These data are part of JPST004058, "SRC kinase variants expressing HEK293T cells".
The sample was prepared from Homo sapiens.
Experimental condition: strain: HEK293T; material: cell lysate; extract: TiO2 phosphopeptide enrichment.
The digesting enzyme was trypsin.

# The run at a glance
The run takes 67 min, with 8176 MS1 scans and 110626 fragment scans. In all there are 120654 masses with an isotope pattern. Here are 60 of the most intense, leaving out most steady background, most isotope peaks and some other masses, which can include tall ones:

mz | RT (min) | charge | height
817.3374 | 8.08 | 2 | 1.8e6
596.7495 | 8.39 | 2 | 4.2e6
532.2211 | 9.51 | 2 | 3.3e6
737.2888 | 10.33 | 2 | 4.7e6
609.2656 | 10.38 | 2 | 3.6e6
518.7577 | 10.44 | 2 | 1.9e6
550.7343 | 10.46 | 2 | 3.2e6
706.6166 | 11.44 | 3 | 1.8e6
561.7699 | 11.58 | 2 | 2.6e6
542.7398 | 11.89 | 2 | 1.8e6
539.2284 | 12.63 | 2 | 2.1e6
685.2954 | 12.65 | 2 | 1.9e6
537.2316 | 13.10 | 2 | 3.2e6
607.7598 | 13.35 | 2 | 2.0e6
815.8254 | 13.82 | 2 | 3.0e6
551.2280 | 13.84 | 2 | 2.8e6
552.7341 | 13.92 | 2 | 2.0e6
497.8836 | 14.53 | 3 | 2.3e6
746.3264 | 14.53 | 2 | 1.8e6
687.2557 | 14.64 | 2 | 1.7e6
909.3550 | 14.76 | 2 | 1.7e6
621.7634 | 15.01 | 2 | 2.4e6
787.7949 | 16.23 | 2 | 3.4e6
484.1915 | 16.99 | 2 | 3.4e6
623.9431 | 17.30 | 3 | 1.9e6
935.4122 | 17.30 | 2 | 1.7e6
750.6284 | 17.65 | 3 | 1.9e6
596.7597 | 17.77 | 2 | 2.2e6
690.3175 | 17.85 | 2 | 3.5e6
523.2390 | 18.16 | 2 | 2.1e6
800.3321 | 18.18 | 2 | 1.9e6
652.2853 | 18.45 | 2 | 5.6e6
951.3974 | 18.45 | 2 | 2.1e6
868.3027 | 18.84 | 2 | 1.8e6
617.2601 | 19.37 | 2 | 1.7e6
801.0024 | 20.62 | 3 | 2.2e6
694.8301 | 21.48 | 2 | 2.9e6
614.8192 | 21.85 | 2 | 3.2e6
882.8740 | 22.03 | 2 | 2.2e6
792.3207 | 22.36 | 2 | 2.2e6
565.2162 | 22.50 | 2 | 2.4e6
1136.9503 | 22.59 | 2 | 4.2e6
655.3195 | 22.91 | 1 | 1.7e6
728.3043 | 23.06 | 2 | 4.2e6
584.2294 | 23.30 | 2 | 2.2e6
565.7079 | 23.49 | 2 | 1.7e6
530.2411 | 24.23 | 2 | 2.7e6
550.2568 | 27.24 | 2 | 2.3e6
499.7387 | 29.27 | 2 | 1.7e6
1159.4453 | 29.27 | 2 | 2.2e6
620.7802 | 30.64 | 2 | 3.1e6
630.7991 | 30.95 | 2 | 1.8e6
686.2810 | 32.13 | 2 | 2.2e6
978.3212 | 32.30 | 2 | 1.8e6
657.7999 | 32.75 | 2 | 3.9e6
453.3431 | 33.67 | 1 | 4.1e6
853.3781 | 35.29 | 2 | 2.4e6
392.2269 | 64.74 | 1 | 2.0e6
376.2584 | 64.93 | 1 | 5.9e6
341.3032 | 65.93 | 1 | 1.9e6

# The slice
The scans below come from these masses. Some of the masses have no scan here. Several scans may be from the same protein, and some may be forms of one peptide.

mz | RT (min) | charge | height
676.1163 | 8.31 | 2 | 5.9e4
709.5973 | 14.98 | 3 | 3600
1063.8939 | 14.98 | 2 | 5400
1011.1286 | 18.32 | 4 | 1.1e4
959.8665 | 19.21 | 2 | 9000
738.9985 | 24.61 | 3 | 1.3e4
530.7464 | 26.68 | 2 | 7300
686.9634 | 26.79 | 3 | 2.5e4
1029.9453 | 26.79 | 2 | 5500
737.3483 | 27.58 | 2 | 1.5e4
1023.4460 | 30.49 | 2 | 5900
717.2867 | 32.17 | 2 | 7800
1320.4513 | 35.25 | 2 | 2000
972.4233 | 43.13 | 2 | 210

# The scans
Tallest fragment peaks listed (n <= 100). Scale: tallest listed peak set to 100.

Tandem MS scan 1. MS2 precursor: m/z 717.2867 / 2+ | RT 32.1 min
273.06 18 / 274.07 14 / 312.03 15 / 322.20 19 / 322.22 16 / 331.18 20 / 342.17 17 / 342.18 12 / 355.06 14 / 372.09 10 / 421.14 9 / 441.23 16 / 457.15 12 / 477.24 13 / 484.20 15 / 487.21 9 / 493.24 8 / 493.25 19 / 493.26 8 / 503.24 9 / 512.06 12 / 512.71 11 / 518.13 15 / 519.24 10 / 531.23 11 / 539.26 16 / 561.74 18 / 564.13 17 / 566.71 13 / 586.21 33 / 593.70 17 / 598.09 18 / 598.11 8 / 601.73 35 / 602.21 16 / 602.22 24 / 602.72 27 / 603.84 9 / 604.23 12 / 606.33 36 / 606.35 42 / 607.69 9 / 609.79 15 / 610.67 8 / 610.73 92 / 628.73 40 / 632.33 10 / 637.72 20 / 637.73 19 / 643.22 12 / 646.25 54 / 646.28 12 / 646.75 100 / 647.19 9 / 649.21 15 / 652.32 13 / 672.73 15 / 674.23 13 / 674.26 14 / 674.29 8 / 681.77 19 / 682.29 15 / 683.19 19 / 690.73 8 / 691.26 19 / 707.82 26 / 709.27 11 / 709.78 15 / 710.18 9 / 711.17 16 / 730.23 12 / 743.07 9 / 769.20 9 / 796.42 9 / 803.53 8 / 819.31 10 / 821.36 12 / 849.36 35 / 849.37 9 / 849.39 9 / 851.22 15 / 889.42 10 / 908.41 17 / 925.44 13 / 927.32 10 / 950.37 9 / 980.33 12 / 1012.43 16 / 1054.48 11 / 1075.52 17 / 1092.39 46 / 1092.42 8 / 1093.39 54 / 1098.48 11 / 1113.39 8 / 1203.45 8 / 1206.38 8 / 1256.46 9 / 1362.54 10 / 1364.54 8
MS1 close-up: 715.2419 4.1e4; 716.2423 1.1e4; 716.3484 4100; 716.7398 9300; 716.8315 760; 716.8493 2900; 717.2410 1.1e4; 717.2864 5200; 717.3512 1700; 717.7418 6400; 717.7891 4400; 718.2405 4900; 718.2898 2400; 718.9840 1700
Sequences that fit: {"AAAQY[Phospho]Y[Phospho]LGNFR": "99%"}
Protein: Tetratricopeptide repeat protein 4 (TTC4, O95801)
Fragment ions:
| m/z | ion |
|---|---|
| 342.17 | b4 |
| 493.25 | y4 |
| 602.22 | y8-NH3++ |
| 602.72 | y8-NH3++ 13C |
| 606.33 | y5 |
| 610.73 | y8++ |
| 637.73 | y9-NH3++ |
| 646.25 | y9++ |
| 681.77 | y10++ |
| 849.37 | y6 |
| 980.33 | b8-H2O |
| 1092.39 | y7 |
| 1093.39 | y7 13C |
| 1362.54 | y10 |

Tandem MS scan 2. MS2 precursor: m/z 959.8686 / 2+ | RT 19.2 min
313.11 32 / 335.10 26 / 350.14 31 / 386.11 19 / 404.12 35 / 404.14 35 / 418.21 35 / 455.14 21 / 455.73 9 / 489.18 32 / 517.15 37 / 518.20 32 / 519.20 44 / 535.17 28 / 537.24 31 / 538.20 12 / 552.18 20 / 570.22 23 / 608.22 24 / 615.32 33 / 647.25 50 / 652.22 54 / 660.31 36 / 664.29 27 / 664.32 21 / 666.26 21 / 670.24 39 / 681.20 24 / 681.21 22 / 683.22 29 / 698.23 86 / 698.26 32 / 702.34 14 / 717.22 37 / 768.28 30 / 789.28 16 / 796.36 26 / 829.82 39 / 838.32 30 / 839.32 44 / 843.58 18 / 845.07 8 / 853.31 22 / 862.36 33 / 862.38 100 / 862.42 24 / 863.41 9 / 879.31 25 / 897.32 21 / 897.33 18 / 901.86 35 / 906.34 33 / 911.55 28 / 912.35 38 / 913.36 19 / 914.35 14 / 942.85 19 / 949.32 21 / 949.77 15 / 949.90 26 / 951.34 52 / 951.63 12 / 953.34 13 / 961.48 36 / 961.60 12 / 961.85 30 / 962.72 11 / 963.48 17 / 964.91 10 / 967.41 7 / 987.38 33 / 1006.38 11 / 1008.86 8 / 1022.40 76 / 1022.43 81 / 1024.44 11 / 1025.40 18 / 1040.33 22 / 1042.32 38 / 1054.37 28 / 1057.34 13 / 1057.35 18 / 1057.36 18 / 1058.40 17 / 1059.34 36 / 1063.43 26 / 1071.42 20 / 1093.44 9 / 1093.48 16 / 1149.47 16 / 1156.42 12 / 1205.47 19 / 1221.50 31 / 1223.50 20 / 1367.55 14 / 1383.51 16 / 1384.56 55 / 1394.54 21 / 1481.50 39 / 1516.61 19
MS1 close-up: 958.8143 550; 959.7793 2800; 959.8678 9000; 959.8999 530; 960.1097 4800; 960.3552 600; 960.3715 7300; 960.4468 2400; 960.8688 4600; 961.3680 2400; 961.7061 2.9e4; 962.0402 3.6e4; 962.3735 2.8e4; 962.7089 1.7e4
Sequences that fit: {"ENC[Carbamidomethyl]MYQAC[Carbamidomethyl]PTQDC[Carbamidomethyl]NK": "99%"}
Protein: Replication protein A 70 kDa DNA-binding subunit (RPA1, P27694)
Fragment ions:
| m/z | ion |
|---|---|
| 404.12 | b3 |
| 455.14 | internal C[Carbamidomethyl]MY |
| 517.15 | b4-H2O |
| 518.20 | y4-H2O |
| 535.17 | b4 |
| 681.20 | b5-NH3 |
| 698.23 | b5 |
| 829.82 | y13-NH3++ |
| 838.32 | y13++ |
| 862.38 | y7 |
| 879.31 | b7-H2O |
| 897.32 | b7 |
| 951.34 | parent-NH3++ |
| 1022.40 | y8 |
| 1040.33 | b8-NH3 |
| 1057.36 | b8 |
| 1093.44 | y9 |
| 1221.50 | y10 |
| 1367.55 | y11-NH3 |
| 1383.51 | b11 |
| 1384.56 | y11 |
| 1481.50 | b12-NH3 |

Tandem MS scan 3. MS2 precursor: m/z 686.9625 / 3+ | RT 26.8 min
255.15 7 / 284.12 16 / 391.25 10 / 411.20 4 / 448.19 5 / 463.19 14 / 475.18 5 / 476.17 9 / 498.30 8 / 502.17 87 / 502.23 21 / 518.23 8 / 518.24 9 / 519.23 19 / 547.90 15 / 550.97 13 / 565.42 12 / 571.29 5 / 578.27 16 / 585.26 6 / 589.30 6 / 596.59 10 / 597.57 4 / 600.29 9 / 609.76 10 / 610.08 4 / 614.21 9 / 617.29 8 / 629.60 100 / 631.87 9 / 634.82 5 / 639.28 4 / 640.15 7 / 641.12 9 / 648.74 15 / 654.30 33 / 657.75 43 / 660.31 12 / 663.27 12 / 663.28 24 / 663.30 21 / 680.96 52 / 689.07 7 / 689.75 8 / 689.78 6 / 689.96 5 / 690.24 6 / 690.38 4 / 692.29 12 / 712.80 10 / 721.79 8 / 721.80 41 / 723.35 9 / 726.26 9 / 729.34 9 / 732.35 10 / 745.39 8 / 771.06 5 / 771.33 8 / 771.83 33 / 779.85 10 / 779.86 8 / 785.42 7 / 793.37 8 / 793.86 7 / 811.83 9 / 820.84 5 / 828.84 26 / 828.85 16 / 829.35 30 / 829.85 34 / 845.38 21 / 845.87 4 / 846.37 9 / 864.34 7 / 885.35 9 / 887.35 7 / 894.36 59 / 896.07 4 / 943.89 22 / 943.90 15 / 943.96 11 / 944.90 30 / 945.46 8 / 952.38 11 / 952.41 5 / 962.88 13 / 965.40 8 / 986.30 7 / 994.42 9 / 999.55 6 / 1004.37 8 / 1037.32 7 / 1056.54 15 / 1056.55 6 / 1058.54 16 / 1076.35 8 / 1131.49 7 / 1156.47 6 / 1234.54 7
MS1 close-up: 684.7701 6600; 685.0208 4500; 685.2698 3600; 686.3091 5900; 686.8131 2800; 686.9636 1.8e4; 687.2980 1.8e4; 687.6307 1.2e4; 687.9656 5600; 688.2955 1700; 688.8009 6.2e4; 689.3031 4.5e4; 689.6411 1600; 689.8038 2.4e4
Sequences that fit: {"ATVMDVKPVDY[Phospho]REY[Phospho]GR": "99%"}
Protein: Replication protein A 70 kDa DNA-binding subunit (RPA1, P27694)
Fragment ions:
| m/z | ion |
|---|---|
| 502.17 | y6++ |
| 518.23 | b5 |
| 589.30 | a6 |
| 617.29 | b6 |
| 629.60 | y14+++ |
| 648.74 | y9-H2O++ |
| 654.30 | parent-H3PO4+++ |
| 657.75 | y9++ |
| 663.28 | y15+++ |
| 680.96 | parent-H2O+++ |
| 721.80 | y10++ |
| 745.39 | b7 |
| 771.33 | y11++ |
| 885.35 | y13-H2O++ |
| 894.36 | y13++ |
| 943.90 | y14++ |
| 994.42 | y15++ |
| 1056.54 | b10 |

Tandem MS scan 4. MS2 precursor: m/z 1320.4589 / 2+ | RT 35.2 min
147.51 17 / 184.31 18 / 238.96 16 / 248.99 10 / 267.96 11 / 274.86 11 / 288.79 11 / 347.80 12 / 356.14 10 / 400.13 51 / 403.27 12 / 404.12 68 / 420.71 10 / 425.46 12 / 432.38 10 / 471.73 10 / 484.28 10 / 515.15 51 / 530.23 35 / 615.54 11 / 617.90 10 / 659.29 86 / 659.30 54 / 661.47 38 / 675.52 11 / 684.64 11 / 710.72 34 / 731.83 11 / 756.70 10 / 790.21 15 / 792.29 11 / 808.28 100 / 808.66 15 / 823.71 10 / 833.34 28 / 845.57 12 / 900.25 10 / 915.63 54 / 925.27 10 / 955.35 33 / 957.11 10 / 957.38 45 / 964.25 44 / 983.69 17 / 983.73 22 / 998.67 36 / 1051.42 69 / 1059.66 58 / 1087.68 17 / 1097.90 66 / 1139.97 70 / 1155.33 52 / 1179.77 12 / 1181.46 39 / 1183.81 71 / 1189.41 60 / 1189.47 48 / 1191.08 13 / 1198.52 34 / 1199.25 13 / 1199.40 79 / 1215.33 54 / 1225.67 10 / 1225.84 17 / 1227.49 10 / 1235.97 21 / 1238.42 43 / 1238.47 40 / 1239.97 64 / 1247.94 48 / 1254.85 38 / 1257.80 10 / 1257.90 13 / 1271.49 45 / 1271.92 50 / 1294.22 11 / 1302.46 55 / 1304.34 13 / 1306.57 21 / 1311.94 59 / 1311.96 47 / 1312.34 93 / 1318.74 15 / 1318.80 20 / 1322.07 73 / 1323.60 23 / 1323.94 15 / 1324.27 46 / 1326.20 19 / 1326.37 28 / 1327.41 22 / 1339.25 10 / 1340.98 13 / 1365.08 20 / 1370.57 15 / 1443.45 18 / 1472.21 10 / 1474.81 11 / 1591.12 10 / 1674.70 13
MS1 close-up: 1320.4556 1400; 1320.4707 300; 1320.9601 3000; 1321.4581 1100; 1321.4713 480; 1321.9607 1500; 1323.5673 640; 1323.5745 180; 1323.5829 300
Sequences that fit: {"EREDESSSMFDEY[Phospho]FQEC[Carbamidomethyl]QDE": "50%", "EREDESSS[Phospho]MFDEYFQEC[Carbamidomethyl]QDE": "30%", "something unlisted": "20%"}
Too few site-determining ions to place the modification firmly.
Protein: GPN-loop GTPase 3 (GPN3, Q9UHW5)
Fragment ions, taking the likeliest candidate:
| m/z | ion |
|---|---|
| 530.23 | b4 |
| 808.28 | y6 |
| 833.34 | b7 |
| 955.35 | y7 |
| 1181.46 | b10-NH3 |
| 1189.41 | b18++ |
| 1238.42 | b19-NH3++ |
| 1271.49 | parent-H3PO4++ |
| 1311.94 | parent-NH3++ |
| 1327.41 | y9 |

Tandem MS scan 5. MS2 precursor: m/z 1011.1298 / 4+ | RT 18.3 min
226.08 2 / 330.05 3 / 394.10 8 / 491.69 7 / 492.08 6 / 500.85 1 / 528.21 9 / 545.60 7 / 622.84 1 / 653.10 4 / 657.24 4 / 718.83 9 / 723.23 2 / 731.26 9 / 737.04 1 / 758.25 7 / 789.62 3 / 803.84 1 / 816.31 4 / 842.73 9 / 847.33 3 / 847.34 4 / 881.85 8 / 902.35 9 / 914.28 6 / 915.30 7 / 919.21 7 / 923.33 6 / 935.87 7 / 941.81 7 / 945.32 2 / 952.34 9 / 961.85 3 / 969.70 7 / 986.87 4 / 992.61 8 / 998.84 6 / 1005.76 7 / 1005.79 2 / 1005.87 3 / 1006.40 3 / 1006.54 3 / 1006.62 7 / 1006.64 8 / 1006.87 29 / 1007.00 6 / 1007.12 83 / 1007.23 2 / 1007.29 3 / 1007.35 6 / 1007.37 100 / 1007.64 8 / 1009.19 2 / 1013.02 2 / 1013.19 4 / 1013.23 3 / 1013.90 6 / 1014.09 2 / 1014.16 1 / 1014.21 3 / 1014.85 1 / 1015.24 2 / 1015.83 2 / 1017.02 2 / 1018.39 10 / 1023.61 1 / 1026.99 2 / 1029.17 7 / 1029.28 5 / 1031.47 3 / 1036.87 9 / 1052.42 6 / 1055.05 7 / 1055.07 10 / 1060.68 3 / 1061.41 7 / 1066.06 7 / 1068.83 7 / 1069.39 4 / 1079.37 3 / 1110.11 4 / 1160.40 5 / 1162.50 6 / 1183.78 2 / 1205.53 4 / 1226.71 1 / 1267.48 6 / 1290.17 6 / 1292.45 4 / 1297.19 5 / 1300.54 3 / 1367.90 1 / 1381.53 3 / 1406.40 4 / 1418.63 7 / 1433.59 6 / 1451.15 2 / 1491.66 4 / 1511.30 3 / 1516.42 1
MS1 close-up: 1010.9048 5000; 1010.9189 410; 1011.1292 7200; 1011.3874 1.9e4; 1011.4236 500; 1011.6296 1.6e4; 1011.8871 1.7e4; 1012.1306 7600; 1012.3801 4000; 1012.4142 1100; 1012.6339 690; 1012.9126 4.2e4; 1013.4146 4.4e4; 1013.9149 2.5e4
Sequences that fit: no peptide assigned

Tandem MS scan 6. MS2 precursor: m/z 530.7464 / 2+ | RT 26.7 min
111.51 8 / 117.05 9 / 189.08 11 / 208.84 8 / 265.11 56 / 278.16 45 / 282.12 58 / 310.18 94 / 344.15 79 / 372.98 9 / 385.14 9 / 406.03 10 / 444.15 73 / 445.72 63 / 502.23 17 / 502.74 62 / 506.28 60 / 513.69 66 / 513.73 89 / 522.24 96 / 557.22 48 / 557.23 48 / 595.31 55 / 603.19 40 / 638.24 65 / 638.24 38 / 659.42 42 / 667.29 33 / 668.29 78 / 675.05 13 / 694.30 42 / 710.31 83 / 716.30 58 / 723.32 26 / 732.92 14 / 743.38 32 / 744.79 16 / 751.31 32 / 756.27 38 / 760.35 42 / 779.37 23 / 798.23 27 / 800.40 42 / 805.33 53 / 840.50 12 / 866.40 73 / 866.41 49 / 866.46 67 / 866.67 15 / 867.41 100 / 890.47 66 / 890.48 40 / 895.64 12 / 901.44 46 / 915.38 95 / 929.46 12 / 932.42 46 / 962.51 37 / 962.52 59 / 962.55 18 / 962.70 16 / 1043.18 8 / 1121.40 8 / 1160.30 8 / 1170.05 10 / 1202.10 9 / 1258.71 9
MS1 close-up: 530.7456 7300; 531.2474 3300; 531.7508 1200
Sequences that fit: {"GHSLY[Phospho]LYK": "98%"}
Protein: Rho GTPase-activating protein 21 (ARHGAP21, Q5T5U3)
Fragment ions:
| m/z | ion |
|---|---|
| 282.12 | b3 |
| 310.18 | y2 |
| 502.23 | y7++ |
| 522.24 | parent-NH3++ |
| 638.24 | b5 |
| 723.32 | a6 |
| 751.31 | b6 |
| 779.37 | y5 |
| 866.40 | y6 |

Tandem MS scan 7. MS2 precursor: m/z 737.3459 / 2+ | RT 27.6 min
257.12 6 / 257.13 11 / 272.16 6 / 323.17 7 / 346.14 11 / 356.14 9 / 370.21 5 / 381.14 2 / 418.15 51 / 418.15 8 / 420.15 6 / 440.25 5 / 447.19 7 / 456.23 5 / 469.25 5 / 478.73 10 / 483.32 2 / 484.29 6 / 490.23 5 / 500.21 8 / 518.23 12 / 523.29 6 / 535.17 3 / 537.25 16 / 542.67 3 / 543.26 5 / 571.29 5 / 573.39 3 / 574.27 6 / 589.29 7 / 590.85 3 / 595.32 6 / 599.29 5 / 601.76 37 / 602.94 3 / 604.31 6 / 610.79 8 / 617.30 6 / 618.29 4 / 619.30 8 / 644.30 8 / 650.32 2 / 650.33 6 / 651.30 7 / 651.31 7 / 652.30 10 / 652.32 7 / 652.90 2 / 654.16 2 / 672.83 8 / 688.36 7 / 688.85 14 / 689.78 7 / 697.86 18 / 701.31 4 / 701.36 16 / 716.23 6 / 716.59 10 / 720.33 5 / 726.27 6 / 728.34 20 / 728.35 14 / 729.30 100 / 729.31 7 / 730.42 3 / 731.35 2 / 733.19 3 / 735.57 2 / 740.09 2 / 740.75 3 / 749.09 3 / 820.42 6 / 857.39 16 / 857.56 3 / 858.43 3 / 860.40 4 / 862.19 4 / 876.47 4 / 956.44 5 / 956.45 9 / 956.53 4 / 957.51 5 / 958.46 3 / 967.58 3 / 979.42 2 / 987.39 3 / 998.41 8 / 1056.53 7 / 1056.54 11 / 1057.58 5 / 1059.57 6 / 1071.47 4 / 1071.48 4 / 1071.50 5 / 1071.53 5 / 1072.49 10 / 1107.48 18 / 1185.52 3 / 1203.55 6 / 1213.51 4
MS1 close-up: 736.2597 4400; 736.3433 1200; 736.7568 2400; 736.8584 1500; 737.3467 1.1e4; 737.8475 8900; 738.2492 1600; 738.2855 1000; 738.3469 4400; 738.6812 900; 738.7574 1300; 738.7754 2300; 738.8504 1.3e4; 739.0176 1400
Against scan 3, the neutral mass is about 585.19 Da lighter. Shared peaks include that scan's b5, b6 and b10. Moved by the same mass, divided by the ion's charge: that scan's y11++ to 478.73 (y7++ here), y13++ to 601.76 (y9++ here), y14++ to 651.30 (y10++ here).
Sequences that fit: {"ATVMDVKPVDY[Phospho]R": "99%"}
Protein: Replication protein A 70 kDa DNA-binding subunit (RPA1, P27694)
Fragment ions:
| m/z | ion |
|---|---|
| 272.16 | b3 |
| 346.14 | internal VMD |
| 418.15 | y2 |
| 440.25 | internal DVKP |
| 447.19 | internal TVMD |
| 478.73 | y7++ |
| 490.23 | a5 |
| 500.21 | b5-H2O |
| 518.23 | b5 |
| 599.29 | b6-H2O |
| 601.76 | y9++ |
| 617.30 | b6 |
| 651.30 | y10++ |
| 688.36 | parent-H3PO4++ |
| 728.34 | parent-H2O++ |
| 729.30 | y5 |
| 857.39 | y6 |
| 956.45 | y7 |
| 1056.54 | b10 |
| 1071.48 | y8 |
| 1185.52 | y9-NH3 |

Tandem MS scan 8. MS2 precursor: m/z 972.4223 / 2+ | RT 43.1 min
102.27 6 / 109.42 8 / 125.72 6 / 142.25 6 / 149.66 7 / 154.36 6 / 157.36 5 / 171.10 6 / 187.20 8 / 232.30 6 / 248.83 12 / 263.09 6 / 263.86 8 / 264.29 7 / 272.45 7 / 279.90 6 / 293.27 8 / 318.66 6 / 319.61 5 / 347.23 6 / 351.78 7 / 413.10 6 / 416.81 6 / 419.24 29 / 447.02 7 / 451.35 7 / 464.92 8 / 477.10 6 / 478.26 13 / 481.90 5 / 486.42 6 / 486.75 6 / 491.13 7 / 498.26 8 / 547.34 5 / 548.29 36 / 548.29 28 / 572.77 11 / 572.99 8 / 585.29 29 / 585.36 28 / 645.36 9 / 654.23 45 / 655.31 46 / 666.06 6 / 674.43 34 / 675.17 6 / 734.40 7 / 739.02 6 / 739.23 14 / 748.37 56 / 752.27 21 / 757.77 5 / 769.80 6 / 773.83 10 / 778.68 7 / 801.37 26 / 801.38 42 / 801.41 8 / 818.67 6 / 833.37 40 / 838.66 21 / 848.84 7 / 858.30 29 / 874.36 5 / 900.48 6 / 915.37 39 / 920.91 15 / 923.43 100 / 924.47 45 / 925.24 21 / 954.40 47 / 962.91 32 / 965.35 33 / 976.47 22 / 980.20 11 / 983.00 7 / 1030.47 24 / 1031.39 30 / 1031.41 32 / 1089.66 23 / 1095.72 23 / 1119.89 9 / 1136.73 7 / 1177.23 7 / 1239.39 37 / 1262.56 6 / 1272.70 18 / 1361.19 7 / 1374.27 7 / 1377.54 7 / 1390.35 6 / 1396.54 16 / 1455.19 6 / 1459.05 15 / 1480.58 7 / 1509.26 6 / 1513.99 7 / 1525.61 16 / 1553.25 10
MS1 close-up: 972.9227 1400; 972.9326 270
Sequences that fit: {"GIGLDESELDS[Phospho]EAELMR": "80%", "GIGLDES[Phospho]ELDSEAELMR": "10%"}
Too few site-determining ions to place the modification firmly.
Protein: Trimethylguanosine synthase (TGS1, Q96RS0)
Fragment ions, taking the likeliest candidate:
| m/z | ion |
|---|---|
| 419.24 | y3 |
| 548.29 | y4 |
| 585.29 | b6 |
| 748.37 | y6 |
| 801.37 | b8 |
| 915.37 | y7 |
| 923.43 | parent-H3PO4++ |
| 1396.54 | b13 |
| 1525.61 | b14 |

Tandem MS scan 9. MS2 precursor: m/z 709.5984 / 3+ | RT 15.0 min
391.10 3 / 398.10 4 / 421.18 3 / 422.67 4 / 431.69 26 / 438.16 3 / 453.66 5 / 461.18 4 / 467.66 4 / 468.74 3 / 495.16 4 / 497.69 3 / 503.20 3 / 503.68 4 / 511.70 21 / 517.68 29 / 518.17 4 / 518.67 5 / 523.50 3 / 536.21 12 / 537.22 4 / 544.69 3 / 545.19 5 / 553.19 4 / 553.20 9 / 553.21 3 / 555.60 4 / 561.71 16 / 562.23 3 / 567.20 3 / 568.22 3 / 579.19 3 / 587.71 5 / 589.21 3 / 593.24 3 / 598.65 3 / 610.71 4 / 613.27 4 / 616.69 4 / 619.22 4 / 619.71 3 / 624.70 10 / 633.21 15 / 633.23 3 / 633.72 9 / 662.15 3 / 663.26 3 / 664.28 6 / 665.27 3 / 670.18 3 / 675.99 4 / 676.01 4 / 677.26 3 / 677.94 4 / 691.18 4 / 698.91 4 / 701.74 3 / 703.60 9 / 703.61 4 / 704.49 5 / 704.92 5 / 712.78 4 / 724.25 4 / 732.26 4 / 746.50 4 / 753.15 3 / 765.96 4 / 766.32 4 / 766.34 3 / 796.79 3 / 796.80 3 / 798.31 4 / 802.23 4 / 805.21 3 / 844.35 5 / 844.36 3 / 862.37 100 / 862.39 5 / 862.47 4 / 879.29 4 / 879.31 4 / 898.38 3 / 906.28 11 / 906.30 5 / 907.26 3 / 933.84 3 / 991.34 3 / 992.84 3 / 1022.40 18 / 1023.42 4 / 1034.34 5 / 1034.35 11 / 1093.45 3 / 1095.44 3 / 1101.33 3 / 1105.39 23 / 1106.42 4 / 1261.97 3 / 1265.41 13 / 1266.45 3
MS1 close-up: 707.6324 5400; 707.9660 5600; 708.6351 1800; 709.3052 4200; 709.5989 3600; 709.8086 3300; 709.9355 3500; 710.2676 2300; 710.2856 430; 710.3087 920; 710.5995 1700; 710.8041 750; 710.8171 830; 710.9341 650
Against scan 2, this peptide measures about 208.05 Da heavier. Shared peaks include scan 2's y7, y8 and y9. Moved by the same mass: scan 2's b5 to 906.28 (b6 here), b7 to 1105.39 (b8 here), b8 to 1265.41 (b9 here).
Sequences that fit: {"KENC[Carbamidomethyl]MY[Phospho]QAC[Carbamidomethyl]PTQDC[Carbamidomethyl]NK": "99%"}
Protein: Replication protein A 70 kDa DNA-binding subunit (RPA1, P27694)
Fragment ions:
| m/z | ion |
|---|---|
| 421.18 | y3 |
| 431.69 | y7++ |
| 511.70 | y8++ |
| 517.68 | b7++ |
| 536.21 | y4 |
| 544.69 | b8-NH3++ |
| 553.20 | b8++ |
| 624.70 | b9-NH3++ |
| 633.21 | b9++ |
| 663.26 | b5 |
| 664.28 | y5 |
| 703.60 | parent-H2O+++ |
| 724.25 | y11-NH3++ |
| 732.26 | b11++ |
| 844.36 | y7-H2O |
| 862.37 | y7 |
| 906.28 | b6 |
| 933.84 | b14++ |
| 991.34 | y15-NH3++ |
| 1022.40 | y8 |
| 1034.35 | b7 |
| 1093.45 | y9 |
| 1105.39 | b8 |
| 1265.41 | b9 |

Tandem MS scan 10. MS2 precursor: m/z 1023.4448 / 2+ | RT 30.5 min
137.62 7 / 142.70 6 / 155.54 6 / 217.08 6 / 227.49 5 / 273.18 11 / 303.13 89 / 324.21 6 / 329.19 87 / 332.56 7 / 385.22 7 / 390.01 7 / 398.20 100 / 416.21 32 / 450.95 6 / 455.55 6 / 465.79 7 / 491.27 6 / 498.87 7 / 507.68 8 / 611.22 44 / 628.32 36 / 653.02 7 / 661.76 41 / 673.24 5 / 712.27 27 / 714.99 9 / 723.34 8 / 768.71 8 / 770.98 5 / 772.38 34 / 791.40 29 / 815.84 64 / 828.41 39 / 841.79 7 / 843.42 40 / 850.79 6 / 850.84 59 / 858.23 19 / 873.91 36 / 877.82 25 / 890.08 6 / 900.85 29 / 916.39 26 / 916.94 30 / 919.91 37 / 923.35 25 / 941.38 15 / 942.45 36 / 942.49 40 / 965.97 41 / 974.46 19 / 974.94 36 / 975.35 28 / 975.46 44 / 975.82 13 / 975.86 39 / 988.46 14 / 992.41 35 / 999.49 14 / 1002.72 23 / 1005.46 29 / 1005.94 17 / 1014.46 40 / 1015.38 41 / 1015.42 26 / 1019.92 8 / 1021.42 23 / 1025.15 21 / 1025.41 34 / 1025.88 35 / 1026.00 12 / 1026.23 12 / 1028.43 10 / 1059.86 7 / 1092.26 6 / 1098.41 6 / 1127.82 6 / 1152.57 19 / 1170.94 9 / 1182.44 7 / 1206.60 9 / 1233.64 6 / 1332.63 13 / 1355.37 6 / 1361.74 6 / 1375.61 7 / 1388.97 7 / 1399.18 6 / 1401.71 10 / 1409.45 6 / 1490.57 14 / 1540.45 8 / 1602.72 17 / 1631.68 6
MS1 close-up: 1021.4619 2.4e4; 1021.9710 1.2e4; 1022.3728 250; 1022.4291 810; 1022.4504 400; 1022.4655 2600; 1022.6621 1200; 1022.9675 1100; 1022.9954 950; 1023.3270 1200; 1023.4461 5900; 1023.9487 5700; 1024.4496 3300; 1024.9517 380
Sequences that fit: {"SQSLPNSLDYTQTS[Phospho]DPGR": "65%", "SQSLPNSLDYTQT[Phospho]SDPGR": "20%", "something unlisted": "15%"}
Too few site-determining ions to place the modification firmly.
Protein: Regulator of microtubule dynamics protein 3 (RMDN3, Q96TC7)
Fragment ions, taking the likeliest candidate:
| m/z | ion |
|---|---|
| 303.13 | b3 |
| 329.19 | y3 |
| 398.20 | b4-H2O |
| 416.21 | b4 |
| 611.22 | y5 |
| 712.27 | y6 |
| 815.84 | y14++ |
| 923.35 | y8-H2O |
| 941.38 | y8 |
| 942.45 | b9 |
| 974.46 | parent-H3PO4++ |

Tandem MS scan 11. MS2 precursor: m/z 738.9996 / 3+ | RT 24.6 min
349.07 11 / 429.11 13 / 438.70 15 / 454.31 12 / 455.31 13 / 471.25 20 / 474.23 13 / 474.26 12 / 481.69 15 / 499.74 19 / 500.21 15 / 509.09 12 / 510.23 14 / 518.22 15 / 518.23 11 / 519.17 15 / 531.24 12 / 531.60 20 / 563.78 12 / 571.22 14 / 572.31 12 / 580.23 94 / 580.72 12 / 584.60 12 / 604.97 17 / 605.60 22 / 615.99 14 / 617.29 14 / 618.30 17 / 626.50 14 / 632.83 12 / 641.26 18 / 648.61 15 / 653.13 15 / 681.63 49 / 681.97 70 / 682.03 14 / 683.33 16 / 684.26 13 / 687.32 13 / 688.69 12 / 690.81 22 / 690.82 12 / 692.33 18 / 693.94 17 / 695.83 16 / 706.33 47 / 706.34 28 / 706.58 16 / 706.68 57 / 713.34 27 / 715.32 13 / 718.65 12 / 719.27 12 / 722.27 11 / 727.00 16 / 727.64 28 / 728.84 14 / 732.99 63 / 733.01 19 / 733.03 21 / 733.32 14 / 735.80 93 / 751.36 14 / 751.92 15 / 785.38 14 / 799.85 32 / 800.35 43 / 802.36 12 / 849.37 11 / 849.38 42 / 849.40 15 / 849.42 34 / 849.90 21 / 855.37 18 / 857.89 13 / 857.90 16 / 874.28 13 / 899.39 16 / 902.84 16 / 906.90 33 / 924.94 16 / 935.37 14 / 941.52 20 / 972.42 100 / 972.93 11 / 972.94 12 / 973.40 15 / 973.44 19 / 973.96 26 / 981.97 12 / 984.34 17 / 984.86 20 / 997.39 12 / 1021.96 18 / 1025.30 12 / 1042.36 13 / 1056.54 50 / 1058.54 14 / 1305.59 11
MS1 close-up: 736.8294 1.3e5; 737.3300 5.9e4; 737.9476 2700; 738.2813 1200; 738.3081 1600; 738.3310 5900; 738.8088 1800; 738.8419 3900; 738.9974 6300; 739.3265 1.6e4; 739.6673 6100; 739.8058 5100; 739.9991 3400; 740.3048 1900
Compared with scan 3, this peptide measures about 156.11 Da heavier. Shared peaks include scan 3's b5, b6 and b10. Moved by the same mass, divided by the ion's charge: that scan's y6++ to 580.23 (y7++ here), y9++ to 735.80 (y10++ here), y10++ to 799.85 (y11++ here), y11++ to 849.38 (y12++ here), y13++ to 972.42 (y14++ here).
Sequences that fit: {"ATVMDVKPVDY[Phospho]REY[Phospho]GRR": "99%"}
Protein: Replication protein A 70 kDa DNA-binding subunit (RPA1, P27694)
Fragment ions:
| m/z | ion |
|---|---|
| 471.25 | b9++ |
| 500.21 | b5-H2O |
| 518.23 | b5 |
| 571.22 | y7-H2O++ |
| 580.23 | y7++ |
| 617.29 | b6 |
| 648.61 | y14+++ |
| 706.33 | parent-H3PO4+++ |
| 715.32 | y16+++ |
| 732.99 | parent-H2O+++ |
| 733.32 | parent-NH3+++ |
| 735.80 | y10++ |
| 799.85 | y11++ |
| 800.35 | y11++ 13C |
| 849.38 | y12++ |
| 899.39 | y6-NH3 |
| 906.90 | y13++ |
| 941.52 | b9 |
| 972.42 | y14++ |
| 1021.96 | y15++ |
| 1056.54 | b10 |

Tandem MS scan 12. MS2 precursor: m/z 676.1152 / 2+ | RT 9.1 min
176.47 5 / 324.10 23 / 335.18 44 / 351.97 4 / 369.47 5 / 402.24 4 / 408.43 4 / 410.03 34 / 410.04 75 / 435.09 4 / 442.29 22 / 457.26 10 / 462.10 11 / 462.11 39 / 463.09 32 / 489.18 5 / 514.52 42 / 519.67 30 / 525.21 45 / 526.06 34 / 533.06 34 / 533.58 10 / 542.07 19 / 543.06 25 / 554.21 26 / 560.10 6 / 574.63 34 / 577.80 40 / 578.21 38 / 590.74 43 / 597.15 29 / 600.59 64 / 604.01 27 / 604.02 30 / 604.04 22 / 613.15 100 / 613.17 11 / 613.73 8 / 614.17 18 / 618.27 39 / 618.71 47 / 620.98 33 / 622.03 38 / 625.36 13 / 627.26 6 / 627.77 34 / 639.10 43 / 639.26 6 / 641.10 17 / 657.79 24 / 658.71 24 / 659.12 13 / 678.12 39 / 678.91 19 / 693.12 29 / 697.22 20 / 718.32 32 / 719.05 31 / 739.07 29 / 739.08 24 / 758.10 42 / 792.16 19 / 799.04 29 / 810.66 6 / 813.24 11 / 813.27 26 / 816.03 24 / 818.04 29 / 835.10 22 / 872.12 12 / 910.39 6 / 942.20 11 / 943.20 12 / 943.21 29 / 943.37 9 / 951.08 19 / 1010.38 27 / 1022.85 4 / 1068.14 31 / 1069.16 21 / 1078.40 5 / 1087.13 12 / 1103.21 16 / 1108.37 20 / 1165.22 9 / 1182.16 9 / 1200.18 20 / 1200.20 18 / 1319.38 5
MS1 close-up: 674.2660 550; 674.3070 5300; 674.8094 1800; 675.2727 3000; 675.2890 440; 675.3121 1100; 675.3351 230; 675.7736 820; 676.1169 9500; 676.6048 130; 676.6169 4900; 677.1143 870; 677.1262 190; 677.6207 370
Sequences that fit: no confident match

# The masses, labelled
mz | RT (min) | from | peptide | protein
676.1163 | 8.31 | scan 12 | unknown | -
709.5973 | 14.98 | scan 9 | KENC[Carbamidomethyl]MY[Phospho]QAC[Carbamidomethyl]PTQDC[Carbamidomethyl]NK | RPA1
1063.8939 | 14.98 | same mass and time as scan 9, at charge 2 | KENC[Carbamidomethyl]MY[Phospho]QAC[Carbamidomethyl]PTQDC[Carbamidomethyl]NK | RPA1
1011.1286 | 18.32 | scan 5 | unknown | -
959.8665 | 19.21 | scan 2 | ENC[Carbamidomethyl]MYQAC[Carbamidomethyl]PTQDC[Carbamidomethyl]NK | RPA1
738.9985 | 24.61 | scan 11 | ATVMDVKPVDY[Phospho]REY[Phospho]GRR | RPA1
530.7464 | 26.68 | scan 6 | GHSLY[Phospho]LYK | ARHGAP21
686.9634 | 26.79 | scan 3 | ATVMDVKPVDY[Phospho]REY[Phospho]GR | RPA1
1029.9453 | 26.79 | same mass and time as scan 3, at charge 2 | ATVMDVKPVDY[Phospho]REY[Phospho]GR | RPA1
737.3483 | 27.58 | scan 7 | ATVMDVKPVDY[Phospho]R | RPA1
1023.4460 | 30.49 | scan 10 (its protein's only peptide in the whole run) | SQSLPNSLDYTQTS[Phospho]DPGR (site uncertain) | RMDN3 (rests on one peptide)
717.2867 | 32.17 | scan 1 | AAAQY[Phospho]Y[Phospho]LGNFR | TTC4
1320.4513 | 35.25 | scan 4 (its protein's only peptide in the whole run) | EREDESSSMFDEY[Phospho]FQEC[Carbamidomethyl]QDE (site uncertain) | GPN3 (rests on one peptide)
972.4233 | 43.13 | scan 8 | GIGLDESELDS[Phospho]EAELMR (site uncertain) | TGS1

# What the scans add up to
- Scans 2, 3, 7, 9 and 11: 5 peptides of Replication protein A 70 kDa DNA-binding subunit (RPA1, P27694). These scans cover residues 473-488 and 589-605 of its 616 residues.